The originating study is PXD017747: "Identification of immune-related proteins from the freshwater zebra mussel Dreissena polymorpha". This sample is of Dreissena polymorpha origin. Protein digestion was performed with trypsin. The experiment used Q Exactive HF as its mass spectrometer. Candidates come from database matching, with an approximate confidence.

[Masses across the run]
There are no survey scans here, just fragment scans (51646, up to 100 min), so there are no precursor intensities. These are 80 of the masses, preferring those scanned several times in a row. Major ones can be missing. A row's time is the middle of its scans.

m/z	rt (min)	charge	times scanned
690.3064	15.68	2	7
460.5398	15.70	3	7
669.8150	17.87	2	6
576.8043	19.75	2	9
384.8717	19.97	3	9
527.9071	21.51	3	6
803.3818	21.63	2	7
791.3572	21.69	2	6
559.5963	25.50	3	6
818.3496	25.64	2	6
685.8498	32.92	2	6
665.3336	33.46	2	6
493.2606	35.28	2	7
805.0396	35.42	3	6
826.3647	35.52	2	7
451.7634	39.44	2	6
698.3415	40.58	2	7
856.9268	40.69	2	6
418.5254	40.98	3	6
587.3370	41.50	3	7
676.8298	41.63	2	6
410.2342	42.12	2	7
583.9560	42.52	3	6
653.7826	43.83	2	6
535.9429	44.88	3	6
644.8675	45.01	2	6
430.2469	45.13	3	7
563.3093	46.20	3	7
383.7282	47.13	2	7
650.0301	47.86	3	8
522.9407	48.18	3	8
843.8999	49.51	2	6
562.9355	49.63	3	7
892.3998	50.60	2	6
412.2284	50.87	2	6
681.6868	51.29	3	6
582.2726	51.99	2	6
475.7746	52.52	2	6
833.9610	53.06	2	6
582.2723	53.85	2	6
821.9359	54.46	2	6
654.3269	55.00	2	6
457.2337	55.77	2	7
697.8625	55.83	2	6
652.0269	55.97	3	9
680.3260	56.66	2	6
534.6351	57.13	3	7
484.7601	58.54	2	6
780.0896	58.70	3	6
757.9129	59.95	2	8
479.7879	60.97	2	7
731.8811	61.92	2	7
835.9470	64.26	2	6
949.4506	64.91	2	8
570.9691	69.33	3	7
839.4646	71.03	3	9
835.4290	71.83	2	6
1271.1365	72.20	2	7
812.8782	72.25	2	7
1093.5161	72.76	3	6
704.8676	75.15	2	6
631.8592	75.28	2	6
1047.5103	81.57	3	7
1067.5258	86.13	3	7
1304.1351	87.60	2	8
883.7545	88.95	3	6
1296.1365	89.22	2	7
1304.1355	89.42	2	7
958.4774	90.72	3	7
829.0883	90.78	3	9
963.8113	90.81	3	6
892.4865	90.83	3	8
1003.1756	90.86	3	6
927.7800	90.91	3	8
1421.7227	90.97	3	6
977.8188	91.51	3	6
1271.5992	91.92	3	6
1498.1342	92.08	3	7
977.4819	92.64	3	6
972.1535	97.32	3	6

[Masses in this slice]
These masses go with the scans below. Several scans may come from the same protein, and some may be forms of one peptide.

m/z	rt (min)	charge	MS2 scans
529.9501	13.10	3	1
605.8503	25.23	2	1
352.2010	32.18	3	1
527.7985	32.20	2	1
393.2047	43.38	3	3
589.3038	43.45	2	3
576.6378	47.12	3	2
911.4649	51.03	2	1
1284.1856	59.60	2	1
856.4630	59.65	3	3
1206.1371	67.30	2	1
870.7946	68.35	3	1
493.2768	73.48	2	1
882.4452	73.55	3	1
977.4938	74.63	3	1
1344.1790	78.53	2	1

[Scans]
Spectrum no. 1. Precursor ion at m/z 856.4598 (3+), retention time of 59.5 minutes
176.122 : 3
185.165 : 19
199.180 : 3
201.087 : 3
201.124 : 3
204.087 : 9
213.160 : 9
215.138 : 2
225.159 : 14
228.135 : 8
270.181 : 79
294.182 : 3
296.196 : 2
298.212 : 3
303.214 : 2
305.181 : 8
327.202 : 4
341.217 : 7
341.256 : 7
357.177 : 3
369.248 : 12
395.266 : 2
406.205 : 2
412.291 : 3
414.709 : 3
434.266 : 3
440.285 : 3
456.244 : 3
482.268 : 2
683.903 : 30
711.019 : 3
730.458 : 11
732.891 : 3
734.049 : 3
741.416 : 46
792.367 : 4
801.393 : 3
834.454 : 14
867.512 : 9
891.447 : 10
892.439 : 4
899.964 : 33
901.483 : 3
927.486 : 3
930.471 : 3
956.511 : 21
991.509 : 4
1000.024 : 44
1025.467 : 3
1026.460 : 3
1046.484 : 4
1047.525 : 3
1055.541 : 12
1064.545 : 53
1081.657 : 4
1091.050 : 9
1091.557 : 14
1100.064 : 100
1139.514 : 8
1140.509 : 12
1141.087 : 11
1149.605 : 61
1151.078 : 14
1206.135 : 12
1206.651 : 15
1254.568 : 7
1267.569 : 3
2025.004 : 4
Peptide candidates:
- GVIVAESIMADDRETLHSLNIKR - confident
Interpreted peaks: 303.21 y2, 730.46 y6, 867.51 y7, 434.27 y7++, 1081.66 y9, 683.90 y11++, 741.42 y12++, 834.45 y14++, 899.96 y15++, 956.51 y16++, 1000.02 y17++, 1064.55 y18++, 1100.06 y19++, 1149.61 y20++, 1206.14 y21++, 270.18 b3, 369.25 b4, 440.29 b5, 732.89 y12-NH3++, 891.45 y15-NH3++, 991.51 y17-NH3++, 1055.54 y18-H2O++, 1091.05 y19-H2O++, 1091.56 y19-NH3++, 1141.09 y20-NH3++, 341.26 a4, 412.29 a5, 185.17 VI-CO internal, 201.09 AE internal, 201.12 SI internal, 213.16 VI internal, 215.14 TL internal, 228.14 LN internal, 341.22 LNI internal

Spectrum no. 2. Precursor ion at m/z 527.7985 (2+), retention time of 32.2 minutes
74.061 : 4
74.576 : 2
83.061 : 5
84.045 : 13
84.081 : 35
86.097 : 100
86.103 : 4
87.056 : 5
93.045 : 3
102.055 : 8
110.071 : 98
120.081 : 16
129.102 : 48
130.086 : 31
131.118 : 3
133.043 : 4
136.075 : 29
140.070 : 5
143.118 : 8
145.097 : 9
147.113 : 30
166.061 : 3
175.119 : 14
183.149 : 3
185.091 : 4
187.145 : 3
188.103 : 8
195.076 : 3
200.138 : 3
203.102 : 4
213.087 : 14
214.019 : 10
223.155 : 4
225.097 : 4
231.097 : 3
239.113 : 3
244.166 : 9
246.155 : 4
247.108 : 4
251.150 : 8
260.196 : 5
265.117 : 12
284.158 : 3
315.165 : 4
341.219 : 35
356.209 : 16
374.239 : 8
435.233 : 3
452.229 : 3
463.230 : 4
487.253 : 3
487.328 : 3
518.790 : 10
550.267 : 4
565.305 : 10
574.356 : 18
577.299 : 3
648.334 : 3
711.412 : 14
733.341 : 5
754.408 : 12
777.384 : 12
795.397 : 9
Peptide candidates:
- ETLHSLNIK - confident
Interpreted peaks: 147.11 y1, 260.20 y2, 374.24 y3, 487.33 y4, 244.17 y4++, 574.36 y5, 711.41 y6, 356.21 y6++, 231.10 b2, 795.40 b7, 129.10 y1-H2O, 130.09 y1-NH3, 213.09 b2-H2O, 463.23 b4-H2O, 550.27 b5-H2O, 777.38 b7-H2O, 102.06 a1, 203.10 a2, 518.79 parent-H2O++, 223.16 LH-CO internal, 225.10 HS internal, 251.15 LH internal, 315.17 SLN internal, 341.22 LNI internal, 74.06 imm(T), 84.05 imm(E-H2O), 84.08 imm(K-NH3), 86.10 imm(L/I), 87.06 imm(N), 110.07 imm(H)

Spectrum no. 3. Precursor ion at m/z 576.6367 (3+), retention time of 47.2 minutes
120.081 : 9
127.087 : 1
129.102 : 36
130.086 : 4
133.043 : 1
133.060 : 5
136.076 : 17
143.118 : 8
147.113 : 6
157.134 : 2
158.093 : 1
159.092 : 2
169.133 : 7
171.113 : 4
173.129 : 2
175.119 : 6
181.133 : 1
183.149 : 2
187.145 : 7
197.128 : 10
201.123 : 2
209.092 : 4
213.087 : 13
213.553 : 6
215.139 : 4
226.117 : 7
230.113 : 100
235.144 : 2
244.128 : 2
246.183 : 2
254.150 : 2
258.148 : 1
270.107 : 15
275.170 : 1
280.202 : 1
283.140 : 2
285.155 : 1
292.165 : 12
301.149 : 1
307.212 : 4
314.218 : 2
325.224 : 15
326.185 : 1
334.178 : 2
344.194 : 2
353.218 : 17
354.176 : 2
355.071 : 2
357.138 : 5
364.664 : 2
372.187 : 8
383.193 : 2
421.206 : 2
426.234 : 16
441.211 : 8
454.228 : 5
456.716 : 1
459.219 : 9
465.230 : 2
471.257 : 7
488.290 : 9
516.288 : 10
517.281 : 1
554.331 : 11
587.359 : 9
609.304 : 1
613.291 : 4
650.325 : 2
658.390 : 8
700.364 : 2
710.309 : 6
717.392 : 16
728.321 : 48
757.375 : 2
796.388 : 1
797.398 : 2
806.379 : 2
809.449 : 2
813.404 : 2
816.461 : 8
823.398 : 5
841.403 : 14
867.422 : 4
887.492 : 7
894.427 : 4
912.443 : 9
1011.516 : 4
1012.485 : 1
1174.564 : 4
Peptide candidates:
- DKGASPGDIAVYKPVPN - confident
Interpreted peaks: 133.06 y1, 230.11 y2, 426.23 y4, 554.33 y5, 717.39 y6, 816.46 y7, 887.49 y8, 244.13 b2, 301.15 b3, 372.19 b4, 459.22 b5, 613.29 b7, 728.32 b8, 364.66 b8++, 841.40 b9, 421.21 b9++, 912.44 b10, 1011.52 b11, 1174.56 b12, 700.36 b14++, 213.09 y2-NH3, 226.12 b2-H2O, 283.14 b3-H2O, 354.18 b4-H2O, 441.21 b5-H2O, 710.31 b8-H2O, 823.40 b9-H2O, 894.43 b10-H2O, 344.19 a4, 813.40 a9, 143.12 AV-CO internal, 169.13 PV-CO internal, 171.11 AV internal, 197.13 PV internal, 270.11 PGD internal, 292.17 YK internal, 325.22 KPV internal, 334.18 AVY internal, 357.14 SPGD internal, 383.19 PGDI internal, 454.23 PGDIA internal, 136.08 imm(Y)

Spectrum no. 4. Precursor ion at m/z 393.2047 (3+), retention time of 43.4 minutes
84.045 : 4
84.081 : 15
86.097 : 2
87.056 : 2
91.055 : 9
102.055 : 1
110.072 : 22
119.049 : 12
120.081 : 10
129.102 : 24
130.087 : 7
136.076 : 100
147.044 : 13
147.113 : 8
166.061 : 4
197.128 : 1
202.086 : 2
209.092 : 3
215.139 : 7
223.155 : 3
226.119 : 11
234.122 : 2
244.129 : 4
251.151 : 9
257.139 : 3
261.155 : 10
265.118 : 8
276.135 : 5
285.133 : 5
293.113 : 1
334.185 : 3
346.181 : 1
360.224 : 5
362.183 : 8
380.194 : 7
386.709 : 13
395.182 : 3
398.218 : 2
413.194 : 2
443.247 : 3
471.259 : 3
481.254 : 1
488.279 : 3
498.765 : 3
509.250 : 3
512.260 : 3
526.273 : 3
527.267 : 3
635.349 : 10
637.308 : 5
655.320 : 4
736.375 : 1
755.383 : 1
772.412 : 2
Peptide candidates:
- YELHFQVNK - confident
Interpreted peaks: 147.11 y1, 261.16 y2, 360.22 y3, 488.28 y4, 635.35 y5, 772.41 y6, 386.71 y6++, 443.25 y7++, 293.11 b2, 129.10 y1-H2O, 130.09 y1-NH3, 244.13 y2-NH3, 471.26 y4-NH3, 755.38 y6-NH3, 498.77 y8-H2O++, 265.12 a2, 223.16 LH-CO internal, 251.15 LH internal, 257.14 HF-CO internal, 276.14 FQ internal, 285.13 HF internal, 362.18 ELH-H2O internal, 380.19 ELH internal, 398.22 LHF internal, 413.19 HFQ internal, 512.26 HFQV internal, 526.27 LHFQ internal, 84.05 imm(E-H2O), 84.08 imm(K-NH3), 86.10 imm(L/I), 87.06 imm(N), 102.06 imm(E), 110.07 imm(H), 120.08 imm(F), 136.08 imm(Y)

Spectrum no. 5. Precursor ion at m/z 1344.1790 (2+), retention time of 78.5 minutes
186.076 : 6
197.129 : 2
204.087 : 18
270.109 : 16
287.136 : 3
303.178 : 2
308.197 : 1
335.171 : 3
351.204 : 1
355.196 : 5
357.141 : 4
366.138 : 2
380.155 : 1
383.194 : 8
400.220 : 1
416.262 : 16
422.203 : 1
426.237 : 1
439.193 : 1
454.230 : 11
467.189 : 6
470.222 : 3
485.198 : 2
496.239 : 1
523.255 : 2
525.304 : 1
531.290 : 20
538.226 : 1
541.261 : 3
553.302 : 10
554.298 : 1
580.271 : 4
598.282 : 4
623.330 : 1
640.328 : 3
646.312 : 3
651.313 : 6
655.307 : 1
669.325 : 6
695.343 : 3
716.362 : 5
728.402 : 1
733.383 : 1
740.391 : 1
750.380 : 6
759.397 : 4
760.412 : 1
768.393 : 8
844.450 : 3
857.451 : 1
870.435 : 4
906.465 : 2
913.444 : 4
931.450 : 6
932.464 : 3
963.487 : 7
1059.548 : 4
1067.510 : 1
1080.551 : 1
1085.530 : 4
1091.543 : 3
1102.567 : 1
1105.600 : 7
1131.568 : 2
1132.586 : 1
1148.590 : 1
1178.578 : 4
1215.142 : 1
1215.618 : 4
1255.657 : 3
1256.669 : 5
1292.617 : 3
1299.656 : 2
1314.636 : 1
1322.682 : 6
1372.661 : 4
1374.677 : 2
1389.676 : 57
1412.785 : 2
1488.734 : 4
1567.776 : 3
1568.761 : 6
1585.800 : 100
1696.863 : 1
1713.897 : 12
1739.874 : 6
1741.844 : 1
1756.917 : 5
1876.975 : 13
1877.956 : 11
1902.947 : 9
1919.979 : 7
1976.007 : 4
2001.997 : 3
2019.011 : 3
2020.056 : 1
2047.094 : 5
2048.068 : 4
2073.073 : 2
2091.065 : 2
Peptide candidates:
- GASPGDIAVYK(+43.01)PVPNSQGFLDDLQR - fairly confident
Interpreted peaks: 303.18 y2, 416.26 y3, 531.29 y4, 646.31 y5, 759.40 y6, 906.47 y7, 963.49 y8, 1091.54 y9, 1178.58 y10, 1292.62 y11, 1389.68 y12, 695.34 y12++, 1488.73 y13, 1585.80 y14, 1756.92 y15, 1919.98 y16, 2019.01 y17, 485.20 b6, 598.28 b7, 669.33 b8, 768.39 b9, 931.45 b10, 1102.57 b11, 1372.66 y12-NH3, 1567.78 y14-H2O, 1568.76 y14-NH3, 1739.87 y15-NH3, 870.44 y15-NH3++, 1902.95 y16-NH3, 2002.00 y17-NH3, 2073.07 y18-NH3, 467.19 b6-H2O, 580.27 b7-H2O, 651.31 b8-H2O, 750.38 b9-H2O, 913.44 b10-H2O, 1085.53 b11-NH3, 740.39 a9, 197.13 PV internal, 270.11 PGD internal, 335.17 YK(+43.01) internal, 357.14 SPGD internal, 383.19 PGDI internal, 454.23 PGDIA internal

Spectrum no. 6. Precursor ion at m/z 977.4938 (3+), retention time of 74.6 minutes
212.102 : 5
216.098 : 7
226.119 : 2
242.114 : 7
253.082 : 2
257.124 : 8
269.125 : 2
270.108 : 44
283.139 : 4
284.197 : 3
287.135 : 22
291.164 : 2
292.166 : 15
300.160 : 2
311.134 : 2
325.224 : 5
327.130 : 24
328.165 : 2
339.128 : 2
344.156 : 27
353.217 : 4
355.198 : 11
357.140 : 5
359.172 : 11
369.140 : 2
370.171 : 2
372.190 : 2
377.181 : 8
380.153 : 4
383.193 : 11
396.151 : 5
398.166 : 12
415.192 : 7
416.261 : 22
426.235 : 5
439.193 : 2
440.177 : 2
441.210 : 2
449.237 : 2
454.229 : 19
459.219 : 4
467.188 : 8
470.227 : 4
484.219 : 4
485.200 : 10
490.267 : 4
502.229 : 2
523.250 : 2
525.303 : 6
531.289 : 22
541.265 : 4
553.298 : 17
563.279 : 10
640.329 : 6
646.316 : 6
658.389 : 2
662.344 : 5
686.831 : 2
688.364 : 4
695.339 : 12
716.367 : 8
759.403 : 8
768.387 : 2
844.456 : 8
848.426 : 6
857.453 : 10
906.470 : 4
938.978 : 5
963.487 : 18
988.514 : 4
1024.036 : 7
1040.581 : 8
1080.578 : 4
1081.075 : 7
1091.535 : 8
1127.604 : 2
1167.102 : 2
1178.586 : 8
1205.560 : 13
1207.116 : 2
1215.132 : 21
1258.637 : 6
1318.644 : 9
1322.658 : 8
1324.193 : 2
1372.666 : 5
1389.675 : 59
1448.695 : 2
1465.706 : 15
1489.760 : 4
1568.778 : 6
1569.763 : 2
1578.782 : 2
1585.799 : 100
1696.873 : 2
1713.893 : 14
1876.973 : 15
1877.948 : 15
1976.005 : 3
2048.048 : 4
Against scan 5, this peptide measures about 243.12 Da heavier. Shared peaks include scan 5's y6, y7, y8, y9, y10, y12, y12++ and y14.
Peptide candidates:
- DK(+43.01)GASPGDIAVYKPVPNSQGFLDDLQR - fairly confident
Interpreted peaks: 416.26 y3, 531.29 y4, 646.32 y5, 759.40 y6, 906.47 y7, 963.49 y8, 1091.54 y9, 1178.59 y10, 1389.68 y12, 695.34 y12++, 1585.80 y14, 1713.89 y15, 857.45 y15++, 1876.97 y16, 938.98 y16++, 1976.01 y17, 988.51 y17++, 1024.04 y18++, 1080.58 y19++, 1215.13 y22++, 1258.64 y23++, 1322.66 y25++, 287.14 b2, 344.16 b3, 415.19 b4, 502.23 b5, 1372.67 y12-NH3, 686.83 y12-NH3++, 1568.78 y14-NH3, 1696.87 y15-NH3, 269.13 b2-H2O, 270.11 b2-NH3, 327.13 b3-NH3, 398.17 b4-NH3, 484.22 b5-H2O, 485.20 b5-NH3, 212.10 PN internal, 216.10 SQ internal, 242.11 SPG internal, 284.20 IAV internal, 292.17 YK internal, 325.22 KPV internal, 357.14 SPGD internal, 383.19 PGDI internal, 454.23 PGDIA internal, 553.30 PGDIAV internal, 1081.08 y19++ iso1

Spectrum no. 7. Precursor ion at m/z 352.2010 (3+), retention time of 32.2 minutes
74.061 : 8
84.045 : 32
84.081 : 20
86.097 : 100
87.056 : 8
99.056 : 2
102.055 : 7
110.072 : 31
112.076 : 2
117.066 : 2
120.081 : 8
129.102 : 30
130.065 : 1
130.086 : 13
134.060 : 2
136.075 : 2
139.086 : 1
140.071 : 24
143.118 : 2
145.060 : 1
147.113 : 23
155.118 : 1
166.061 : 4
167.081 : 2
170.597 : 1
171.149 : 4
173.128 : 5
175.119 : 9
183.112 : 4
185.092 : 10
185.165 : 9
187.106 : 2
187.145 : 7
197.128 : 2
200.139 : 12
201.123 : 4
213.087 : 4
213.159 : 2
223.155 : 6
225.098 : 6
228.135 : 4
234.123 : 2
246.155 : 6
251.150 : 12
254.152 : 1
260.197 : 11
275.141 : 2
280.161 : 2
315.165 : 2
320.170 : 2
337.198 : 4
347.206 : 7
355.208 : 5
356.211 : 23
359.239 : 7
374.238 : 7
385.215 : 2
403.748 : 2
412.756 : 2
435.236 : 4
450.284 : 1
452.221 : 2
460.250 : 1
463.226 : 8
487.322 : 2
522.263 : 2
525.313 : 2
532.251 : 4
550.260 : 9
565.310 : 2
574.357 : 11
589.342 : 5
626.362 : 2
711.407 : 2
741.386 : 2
The same neutral mass as scan 2, at another charge and at about the same time. The peaks in common include that scan's y1, y2, y3, y4, y5, y6 and y6++.
Peptide candidates:
- ETLHSLNIK - confident
Interpreted peaks: 147.11 y1, 74.06 y1++, 260.20 y2, 374.24 y3, 487.32 y4, 574.36 y5, 711.41 y6, 356.21 y6++, 412.76 y7++, 129.10 y1-H2O, 130.09 y1-NH3, 347.21 y6-H2O++, 403.75 y7-H2O++, 213.09 b2-H2O, 463.23 b4-H2O, 550.26 b5-H2O, 102.06 a1, 173.13 SL-CO internal, 183.11 SL-H2O internal, 200.14 LN-CO internal, 201.12 SL internal, 223.16 LH-CO internal, 225.10 HS internal, 228.14 LN internal, 251.15 LH internal, 315.17 SLN internal, 452.22 HSLN internal, 84.05 imm(E-H2O), 84.08 imm(K-NH3), 86.10 imm(L/I), 87.06 imm(N), 110.07 imm(H)

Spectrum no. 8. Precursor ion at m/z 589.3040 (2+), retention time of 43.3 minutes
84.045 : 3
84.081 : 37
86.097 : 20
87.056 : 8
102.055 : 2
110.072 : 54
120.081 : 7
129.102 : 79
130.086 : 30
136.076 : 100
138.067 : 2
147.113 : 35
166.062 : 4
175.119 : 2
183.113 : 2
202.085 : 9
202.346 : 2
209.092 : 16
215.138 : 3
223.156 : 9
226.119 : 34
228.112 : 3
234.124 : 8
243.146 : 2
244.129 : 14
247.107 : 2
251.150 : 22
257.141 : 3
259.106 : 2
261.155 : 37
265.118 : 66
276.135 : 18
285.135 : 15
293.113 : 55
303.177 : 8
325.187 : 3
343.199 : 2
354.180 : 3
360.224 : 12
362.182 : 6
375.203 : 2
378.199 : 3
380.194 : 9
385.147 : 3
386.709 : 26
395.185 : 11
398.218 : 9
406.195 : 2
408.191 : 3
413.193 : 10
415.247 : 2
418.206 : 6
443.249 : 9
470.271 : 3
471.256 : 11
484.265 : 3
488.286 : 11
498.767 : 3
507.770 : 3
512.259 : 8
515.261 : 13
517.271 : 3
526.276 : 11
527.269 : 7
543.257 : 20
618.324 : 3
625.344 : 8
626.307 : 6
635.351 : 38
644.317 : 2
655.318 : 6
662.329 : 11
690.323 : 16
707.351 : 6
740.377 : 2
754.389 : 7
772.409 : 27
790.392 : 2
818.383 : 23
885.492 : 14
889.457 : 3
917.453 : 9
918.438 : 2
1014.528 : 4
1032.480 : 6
Same neutral mass as scan 4, at another charge and at about the same time. The peaks in common include that scan's y1, y2, y3, y4, y5, y6, y6++ and y7++.
Peptide candidates:
- YELHFQVNK - confident
Interpreted peaks: 147.11 y1, 261.16 y2, 360.22 y3, 488.29 y4, 635.35 y5, 772.41 y6, 386.71 y6++, 885.49 y7, 443.25 y7++, 1014.53 y8, 507.77 y8++, 293.11 b2, 406.20 b3, 543.26 b4, 690.32 b5, 818.38 b6, 917.45 b7, 129.10 y1-H2O, 130.09 y1-NH3, 243.15 y2-H2O, 244.13 y2-NH3, 343.20 y3-NH3, 470.27 y4-H2O, 471.26 y4-NH3, 618.32 y5-NH3, 498.77 y8-H2O++, 265.12 a2, 378.20 a3, 515.26 a4, 662.33 a5, 790.39 a6, 889.46 a7, 223.16 LH-CO internal, 251.15 LH internal, 257.14 HF-CO internal, 276.14 FQ internal, 285.14 HF internal, 362.18 ELH-H2O internal, 375.20 FQV internal, 380.19 ELH internal, 398.22 LHF internal, 413.19 HFQ internal, 512.26 HFQV internal, 526.28 LHFQ internal, 84.05 imm(E-H2O), 84.08 imm(K-NH3), 86.10 imm(L/I), 87.06 imm(N), 102.06 imm(E), 110.07 imm(H), 120.08 imm(F), 136.08 imm(Y)

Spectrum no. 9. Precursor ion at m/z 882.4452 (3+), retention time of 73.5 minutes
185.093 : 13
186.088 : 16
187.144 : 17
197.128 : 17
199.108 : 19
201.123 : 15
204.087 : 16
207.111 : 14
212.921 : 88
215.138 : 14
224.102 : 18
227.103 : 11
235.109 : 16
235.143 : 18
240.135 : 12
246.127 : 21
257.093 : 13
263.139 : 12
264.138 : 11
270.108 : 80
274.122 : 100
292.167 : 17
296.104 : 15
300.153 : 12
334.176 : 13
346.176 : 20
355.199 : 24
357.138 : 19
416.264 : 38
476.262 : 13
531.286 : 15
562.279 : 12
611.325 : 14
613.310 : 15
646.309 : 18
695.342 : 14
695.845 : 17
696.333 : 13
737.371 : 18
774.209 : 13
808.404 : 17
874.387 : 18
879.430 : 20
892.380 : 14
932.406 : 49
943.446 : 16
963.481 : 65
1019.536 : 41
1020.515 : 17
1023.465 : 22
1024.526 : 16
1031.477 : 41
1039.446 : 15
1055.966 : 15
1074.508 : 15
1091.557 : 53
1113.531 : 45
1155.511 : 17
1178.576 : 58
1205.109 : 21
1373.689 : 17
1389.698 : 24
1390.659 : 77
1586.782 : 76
Relative to scan 5, this peptide measures about 42.03 Da lighter. The peaks in common include that scan's y3, y4, y5, y8, y9 and y10.
Peptide candidates:
- GASPGDIAVYKPVPN(+0.98)SQGFLDDLQR - fairly confident
Interpreted peaks: 416.26 y3, 531.29 y4, 646.31 y5, 963.48 y8, 1091.56 y9, 1178.58 y10, 1390.66 y12, 695.85 y12++, 1586.78 y14, 1024.53 y18++, 1074.51 y9-NH3, 270.11 PGD internal, 300.15 DIA internal, 334.18 AVY internal, 357.14 SPGD internal

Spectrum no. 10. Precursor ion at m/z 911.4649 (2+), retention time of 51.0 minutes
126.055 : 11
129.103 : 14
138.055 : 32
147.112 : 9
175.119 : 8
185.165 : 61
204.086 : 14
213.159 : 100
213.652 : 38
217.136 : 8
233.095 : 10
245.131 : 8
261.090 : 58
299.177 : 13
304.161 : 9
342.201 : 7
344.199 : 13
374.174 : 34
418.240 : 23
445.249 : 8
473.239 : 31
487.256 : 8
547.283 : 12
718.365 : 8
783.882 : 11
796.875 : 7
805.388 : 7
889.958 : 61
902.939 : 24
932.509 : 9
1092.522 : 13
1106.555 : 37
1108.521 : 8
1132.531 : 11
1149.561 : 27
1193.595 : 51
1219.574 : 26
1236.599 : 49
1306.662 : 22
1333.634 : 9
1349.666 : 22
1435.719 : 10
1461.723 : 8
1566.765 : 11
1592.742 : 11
Peptide candidates:
- VLMELSGC(+57.02)TLK(+43.01)ERDK - fairly confident
Interpreted peaks: 147.11 y1, 418.24 y3, 547.28 y4, 932.51 y7, 1149.56 y9, 1236.60 y10, 1349.67 y11, 805.39 y13++, 213.16 b2, 344.20 b3, 473.24 b4, 129.10 y1-H2O, 1132.53 y9-NH3, 1219.57 y10-NH3, 1592.74 y13-NH3, 796.88 y13-NH3++, 185.17 a2, 445.25 a4, 902.94 parent-NH3++, 217.14 LM-CO internal, 233.10 ME-CO internal, 245.13 LM internal, 261.09 ME internal, 374.17 LME internal, 487.26 LMEL internal

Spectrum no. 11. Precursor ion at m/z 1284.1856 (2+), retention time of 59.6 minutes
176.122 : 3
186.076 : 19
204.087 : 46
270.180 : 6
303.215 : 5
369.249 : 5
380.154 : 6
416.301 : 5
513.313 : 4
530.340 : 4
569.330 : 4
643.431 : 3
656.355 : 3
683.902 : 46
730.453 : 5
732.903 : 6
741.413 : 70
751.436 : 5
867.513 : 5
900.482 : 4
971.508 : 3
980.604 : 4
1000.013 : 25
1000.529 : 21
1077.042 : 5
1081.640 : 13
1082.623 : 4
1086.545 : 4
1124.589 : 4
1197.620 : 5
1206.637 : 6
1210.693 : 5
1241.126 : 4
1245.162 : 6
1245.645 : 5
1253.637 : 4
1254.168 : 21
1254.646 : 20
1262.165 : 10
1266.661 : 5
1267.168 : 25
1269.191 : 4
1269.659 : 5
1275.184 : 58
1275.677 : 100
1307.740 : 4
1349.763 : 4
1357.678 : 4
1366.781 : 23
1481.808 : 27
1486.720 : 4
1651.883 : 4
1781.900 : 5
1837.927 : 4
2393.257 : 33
The same neutral mass as scan 1, in a different charge state and at about the same time. Shared peaks include that scan's b4, y2, y6, y7, y9, y11++, y12++ and y17++.
Peptide candidates:
- GVIVAESIMADDRETLHSLNIKR - confident
Interpreted peaks: 303.22 y2, 416.30 y3, 530.34 y4, 643.43 y5, 730.45 y6, 867.51 y7, 980.60 y8, 1081.64 y9, 1210.69 y10, 1366.78 y11, 683.90 y11++, 1481.81 y12, 741.41 y12++, 1000.01 y17++, 270.18 b3, 369.25 b4, 569.33 b6, 656.36 b7, 900.48 b9, 971.51 b10, 1086.55 b11, 1357.68 b13, 1486.72 b14, 1837.93 b17, 2393.26 b22, 513.31 y4-NH3, 1349.76 y11-NH3, 732.90 y12-NH3++, 1781.90 y15-NH3, 1197.62 y21-NH3++, 751.44 b8-H2O, 1124.59 b21-NH3++, 1275.18 parent-H2O++, 1275.68 parent-NH3++

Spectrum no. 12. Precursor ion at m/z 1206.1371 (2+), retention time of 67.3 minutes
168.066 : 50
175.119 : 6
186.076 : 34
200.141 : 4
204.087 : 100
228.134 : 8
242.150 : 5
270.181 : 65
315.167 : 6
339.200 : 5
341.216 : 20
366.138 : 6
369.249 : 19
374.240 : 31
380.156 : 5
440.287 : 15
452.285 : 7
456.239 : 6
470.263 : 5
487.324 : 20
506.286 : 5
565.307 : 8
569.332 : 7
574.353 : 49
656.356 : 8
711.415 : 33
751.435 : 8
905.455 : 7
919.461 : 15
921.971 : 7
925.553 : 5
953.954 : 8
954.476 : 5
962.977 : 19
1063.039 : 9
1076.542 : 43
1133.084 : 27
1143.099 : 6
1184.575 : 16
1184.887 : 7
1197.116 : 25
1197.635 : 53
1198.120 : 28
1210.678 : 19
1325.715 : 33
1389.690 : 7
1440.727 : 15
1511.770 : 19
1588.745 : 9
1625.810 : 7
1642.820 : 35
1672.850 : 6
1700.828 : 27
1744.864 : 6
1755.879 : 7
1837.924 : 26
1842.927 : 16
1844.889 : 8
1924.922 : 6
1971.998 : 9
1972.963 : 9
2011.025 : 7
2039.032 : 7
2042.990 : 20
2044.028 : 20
Compared with scan 11, the neutral mass is about 156.10 Da lighter. Shared peaks include scan 11's b3, b4, b6, b7 and b17. Shifted by that mass: that scan's y4 to 374.24 (y3 here), y5 to 487.32 (y4 here), y6 to 574.35 (y5 here), y7 to 711.42 (y6 here), y9 to 925.55 (y8 here).
Peptide candidates:
- GVIVAESIMADDRETLHSLNIK - confident
Interpreted peaks: 374.24 y3, 487.32 y4, 574.35 y5, 711.42 y6, 925.55 y8, 1210.68 y10, 1325.72 y11, 1440.73 y12, 1511.77 y13, 1642.82 y14, 1755.88 y15, 1842.93 y16, 921.97 y16++, 1972.00 y17, 2042.99 y18, 270.18 b3, 369.25 b4, 440.29 b5, 569.33 b6, 656.36 b7, 1700.83 b16, 1837.92 b17, 919.46 b17++, 1924.92 b18, 962.98 b18++, 1076.54 b20++, 1133.08 b21++, 1625.81 y14-NH3, 1063.04 y19-NH3++, 751.44 b8-H2O, 953.95 b18-H2O++, 954.48 b18-NH3++, 1672.85 a16, 1197.12 parent-H2O++, 1197.64 parent-NH3++, 200.14 LN-CO internal, 228.13 LN internal, 315.17 SLN internal, 341.22 LNI internal

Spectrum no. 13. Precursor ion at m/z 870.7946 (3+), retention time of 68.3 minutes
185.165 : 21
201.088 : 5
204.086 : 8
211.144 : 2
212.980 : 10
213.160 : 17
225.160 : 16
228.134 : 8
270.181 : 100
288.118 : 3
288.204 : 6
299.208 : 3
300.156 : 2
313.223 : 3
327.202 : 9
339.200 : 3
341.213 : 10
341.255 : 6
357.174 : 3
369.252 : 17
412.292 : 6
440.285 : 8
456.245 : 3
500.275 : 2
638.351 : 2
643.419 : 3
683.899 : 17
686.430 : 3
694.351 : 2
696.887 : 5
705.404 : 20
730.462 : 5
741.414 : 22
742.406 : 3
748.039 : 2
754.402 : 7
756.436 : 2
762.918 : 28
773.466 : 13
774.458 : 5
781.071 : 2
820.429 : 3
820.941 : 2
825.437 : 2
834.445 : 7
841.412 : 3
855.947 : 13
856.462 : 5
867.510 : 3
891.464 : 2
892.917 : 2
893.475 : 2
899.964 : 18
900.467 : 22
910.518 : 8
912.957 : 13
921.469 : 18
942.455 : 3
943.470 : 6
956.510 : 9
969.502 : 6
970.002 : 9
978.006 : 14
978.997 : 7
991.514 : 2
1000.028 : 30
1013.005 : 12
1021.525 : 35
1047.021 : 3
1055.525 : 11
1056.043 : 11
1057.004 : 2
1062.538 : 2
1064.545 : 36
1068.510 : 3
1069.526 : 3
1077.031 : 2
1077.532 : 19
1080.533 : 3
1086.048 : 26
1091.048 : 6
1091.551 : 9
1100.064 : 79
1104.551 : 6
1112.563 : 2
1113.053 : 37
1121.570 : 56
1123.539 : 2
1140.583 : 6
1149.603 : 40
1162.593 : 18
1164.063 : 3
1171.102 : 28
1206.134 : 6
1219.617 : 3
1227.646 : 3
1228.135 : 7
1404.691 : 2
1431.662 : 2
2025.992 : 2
Relative to scan 1, the neutral mass is about 43.00 Da heavier. Recurring here: scan 1's b3, b4 and b5. Moved by the same mass, divided by the ion's charge: scan 1's y6 to 773.47, y7 to 910.52, y11++ to 705.40, y12++ to 762.92, y14++ to 855.95.
Peptide candidates:
- GVIVAESIMADDRETLHSLNIK(+43.01)R - fairly confident
Interpreted peaks: 686.43 y5, 773.47 y6, 910.52 y7, 705.40 y11++, 762.92 y12++, 820.43 y13++, 855.95 y14++, 921.47 y15++, 978.01 y16++, 1021.53 y17++, 1086.05 y18++, 1121.57 y19++, 1171.10 y20++, 781.07 y20+++, 1227.65 y21++, 270.18 b3, 369.25 b4, 440.29 b5, 756.44 y6-NH3, 696.89 y11-NH3++, 754.40 y12-NH3++, 912.96 y15-NH3++, 969.50 y16-NH3++, 1013.01 y17-NH3++, 1077.03 y18-H2O++, 1077.53 y18-NH3++, 1112.56 y19-H2O++, 1113.05 y19-NH3++, 1162.59 y20-NH3++, 638.35 b7-H2O, 341.26 a4, 412.29 a5, 185.17 VI-CO internal, 201.09 AE internal, 213.16 VI internal, 228.13 LN internal, 288.12 AES internal, 300.16 VAE internal, 970.00 y16-NH3++ iso1

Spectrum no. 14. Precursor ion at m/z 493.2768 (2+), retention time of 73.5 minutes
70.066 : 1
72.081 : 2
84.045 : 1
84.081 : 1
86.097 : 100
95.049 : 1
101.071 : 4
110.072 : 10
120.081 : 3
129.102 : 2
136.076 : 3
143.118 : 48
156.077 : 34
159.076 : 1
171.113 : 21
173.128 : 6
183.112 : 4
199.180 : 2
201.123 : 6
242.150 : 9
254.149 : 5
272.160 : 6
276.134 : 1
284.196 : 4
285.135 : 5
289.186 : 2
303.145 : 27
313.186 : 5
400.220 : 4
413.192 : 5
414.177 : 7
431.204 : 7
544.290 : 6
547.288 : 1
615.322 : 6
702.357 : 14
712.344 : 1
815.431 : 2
Peptide candidates:
- GLLSAIQFH - confident
Interpreted peaks: 156.08 y1, 303.15 y2, 431.20 y3, 544.29 y4, 615.32 y5, 702.36 y6, 815.43 y7, 171.11 b2, 284.20 b3, 285.14 y2-H2O, 413.19 y3-H2O, 414.18 y3-NH3, 143.12 a2, 159.08 SA internal, 173.13 LS-CO internal, 183.11 LS-H2O internal, 201.12 LS internal, 242.15 IQ internal, 254.15 LSA-H2O internal, 272.16 LSA internal, 276.13 QF internal, 313.19 AIQ internal, 400.22 SAIQ internal, 84.05 imm(Q-NH3), 86.10 imm(L/I), 101.07 imm(Q), 110.07 imm(H), 120.08 imm(F)

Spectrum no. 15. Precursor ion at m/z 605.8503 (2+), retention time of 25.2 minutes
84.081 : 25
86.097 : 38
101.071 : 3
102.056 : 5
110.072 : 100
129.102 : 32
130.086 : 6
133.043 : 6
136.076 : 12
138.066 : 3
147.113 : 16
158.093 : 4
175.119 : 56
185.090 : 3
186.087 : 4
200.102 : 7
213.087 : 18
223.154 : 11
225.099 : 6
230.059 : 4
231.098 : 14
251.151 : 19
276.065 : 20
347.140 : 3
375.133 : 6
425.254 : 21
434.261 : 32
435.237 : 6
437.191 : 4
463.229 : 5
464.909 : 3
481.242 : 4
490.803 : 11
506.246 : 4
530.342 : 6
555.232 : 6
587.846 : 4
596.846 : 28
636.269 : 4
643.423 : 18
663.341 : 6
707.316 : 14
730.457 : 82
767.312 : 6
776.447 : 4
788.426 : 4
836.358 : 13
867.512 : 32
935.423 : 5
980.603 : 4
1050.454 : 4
Against scan 2, the neutral mass is about 156.10 Da heavier. The peaks in common include scan 2's b2. Shifted by that mass, divided by the ion's charge: scan 2's y3 to 530.34 (y4 here), y4 to 643.42 (y5 here), y5 to 730.46 (y6 here), y6 to 867.51 (y7 here), y6++ to 434.26 (y7++ here).
Peptide candidates:
- ETLHSLNIKR - confident
Interpreted peaks: 175.12 y1, 530.34 y4, 643.42 y5, 730.46 y6, 867.51 y7, 434.26 y7++, 980.60 y8, 490.80 y8++, 231.10 b2, 481.24 b4, 158.09 y1-NH3, 425.25 y7-H2O++, 213.09 b2-H2O, 463.23 b4-H2O, 663.34 b6-H2O, 102.06 a1, 596.85 parent-H2O++, 223.15 LH-CO internal, 225.10 HS internal, 251.15 LH internal, 84.08 imm(K-NH3), 86.10 imm(L/I), 110.07 imm(H)

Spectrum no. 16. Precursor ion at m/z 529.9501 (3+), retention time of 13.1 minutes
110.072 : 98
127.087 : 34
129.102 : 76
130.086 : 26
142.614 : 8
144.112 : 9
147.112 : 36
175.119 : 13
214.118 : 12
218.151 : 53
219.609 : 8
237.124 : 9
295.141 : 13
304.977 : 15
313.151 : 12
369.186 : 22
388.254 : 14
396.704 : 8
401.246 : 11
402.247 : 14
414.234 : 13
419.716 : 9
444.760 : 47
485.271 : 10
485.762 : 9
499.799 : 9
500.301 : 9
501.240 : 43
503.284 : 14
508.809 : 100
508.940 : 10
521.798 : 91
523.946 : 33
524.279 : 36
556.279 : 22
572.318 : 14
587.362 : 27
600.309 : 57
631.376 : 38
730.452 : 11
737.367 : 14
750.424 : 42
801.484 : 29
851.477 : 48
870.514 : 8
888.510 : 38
Peptide candidates:
- ERNTVHTYK(+57.02)NLR - fairly confident
Interpreted peaks: 175.12 y1, 402.25 y3, 587.36 y4, 750.42 y5, 851.48 y6, 501.24 b4, 600.31 b5, 737.37 b6, 369.19 b6++, 419.72 b7++, 485.76 y7-H2O++, 572.32 a5, 523.95 parent-H2O+++, 524.28 parent-NH3+++, 110.07 imm(H)

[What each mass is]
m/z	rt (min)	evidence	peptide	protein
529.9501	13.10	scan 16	ERNTVHTYK(+57.02)NLR	Vitellogenin domain-containing protein (A0A9D4BFA6)
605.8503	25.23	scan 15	ETLHSLNIKR	Vitellogenin domain-containing protein (A0A9D4BFA6)
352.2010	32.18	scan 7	ETLHSLNIK	Vitellogenin domain-containing protein (A0A9D4BFA6)
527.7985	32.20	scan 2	ETLHSLNIK	Vitellogenin domain-containing protein (A0A9D4BFA6)
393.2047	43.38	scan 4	YELHFQVNK	Vitellogenin domain-containing protein (A0A9D4BFA6)
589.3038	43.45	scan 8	YELHFQVNK	Vitellogenin domain-containing protein (A0A9D4BFA6)
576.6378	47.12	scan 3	DKGASPGDIAVYKPVPN	Vitellogenin domain-containing protein (A0A9D4BFA6)
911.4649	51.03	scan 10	VLMELSGC(+57.02)TLK(+43.01)ERDK	Vitellogenin domain-containing protein (A0A9D4BFA6)
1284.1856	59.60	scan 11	GVIVAESIMADDRETLHSLNIKR	Vitellogenin domain-containing protein (A0A9D4BFA6)
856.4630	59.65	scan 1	GVIVAESIMADDRETLHSLNIKR	Vitellogenin domain-containing protein (A0A9D4BFA6)
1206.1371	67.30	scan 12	GVIVAESIMADDRETLHSLNIK	Vitellogenin domain-containing protein (A0A9D4BFA6)
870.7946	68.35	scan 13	GVIVAESIMADDRETLHSLNIK(+43.01)R	Vitellogenin domain-containing protein (A0A9D4BFA6)
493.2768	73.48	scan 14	GLLSAIQFH	Vitellogenin domain-containing protein (A0A9D4BFA6)
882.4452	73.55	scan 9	GASPGDIAVYKPVPN(+0.98)SQGFLDDLQR	Vitellogenin domain-containing protein (A0A9D4BFA6)
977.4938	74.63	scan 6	DK(+43.01)GASPGDIAVYKPVPNSQGFLDDLQR	Vitellogenin domain-containing protein (A0A9D4BFA6)
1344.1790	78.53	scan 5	GASPGDIAVYK(+43.01)PVPNSQGFLDDLQR	Vitellogenin domain-containing protein (A0A9D4BFA6)

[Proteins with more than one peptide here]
- Scans 1, 2, 3, 4, 5, 6, 7, 8, 9, 10, 11, 12, 13, 14, 15 and 16: 11 peptides of Vitellogenin domain-containing protein (DPMN_192633, A0A9D4BFA6). These scans cover residues 89-169 and 199-210 of its 1555 residues.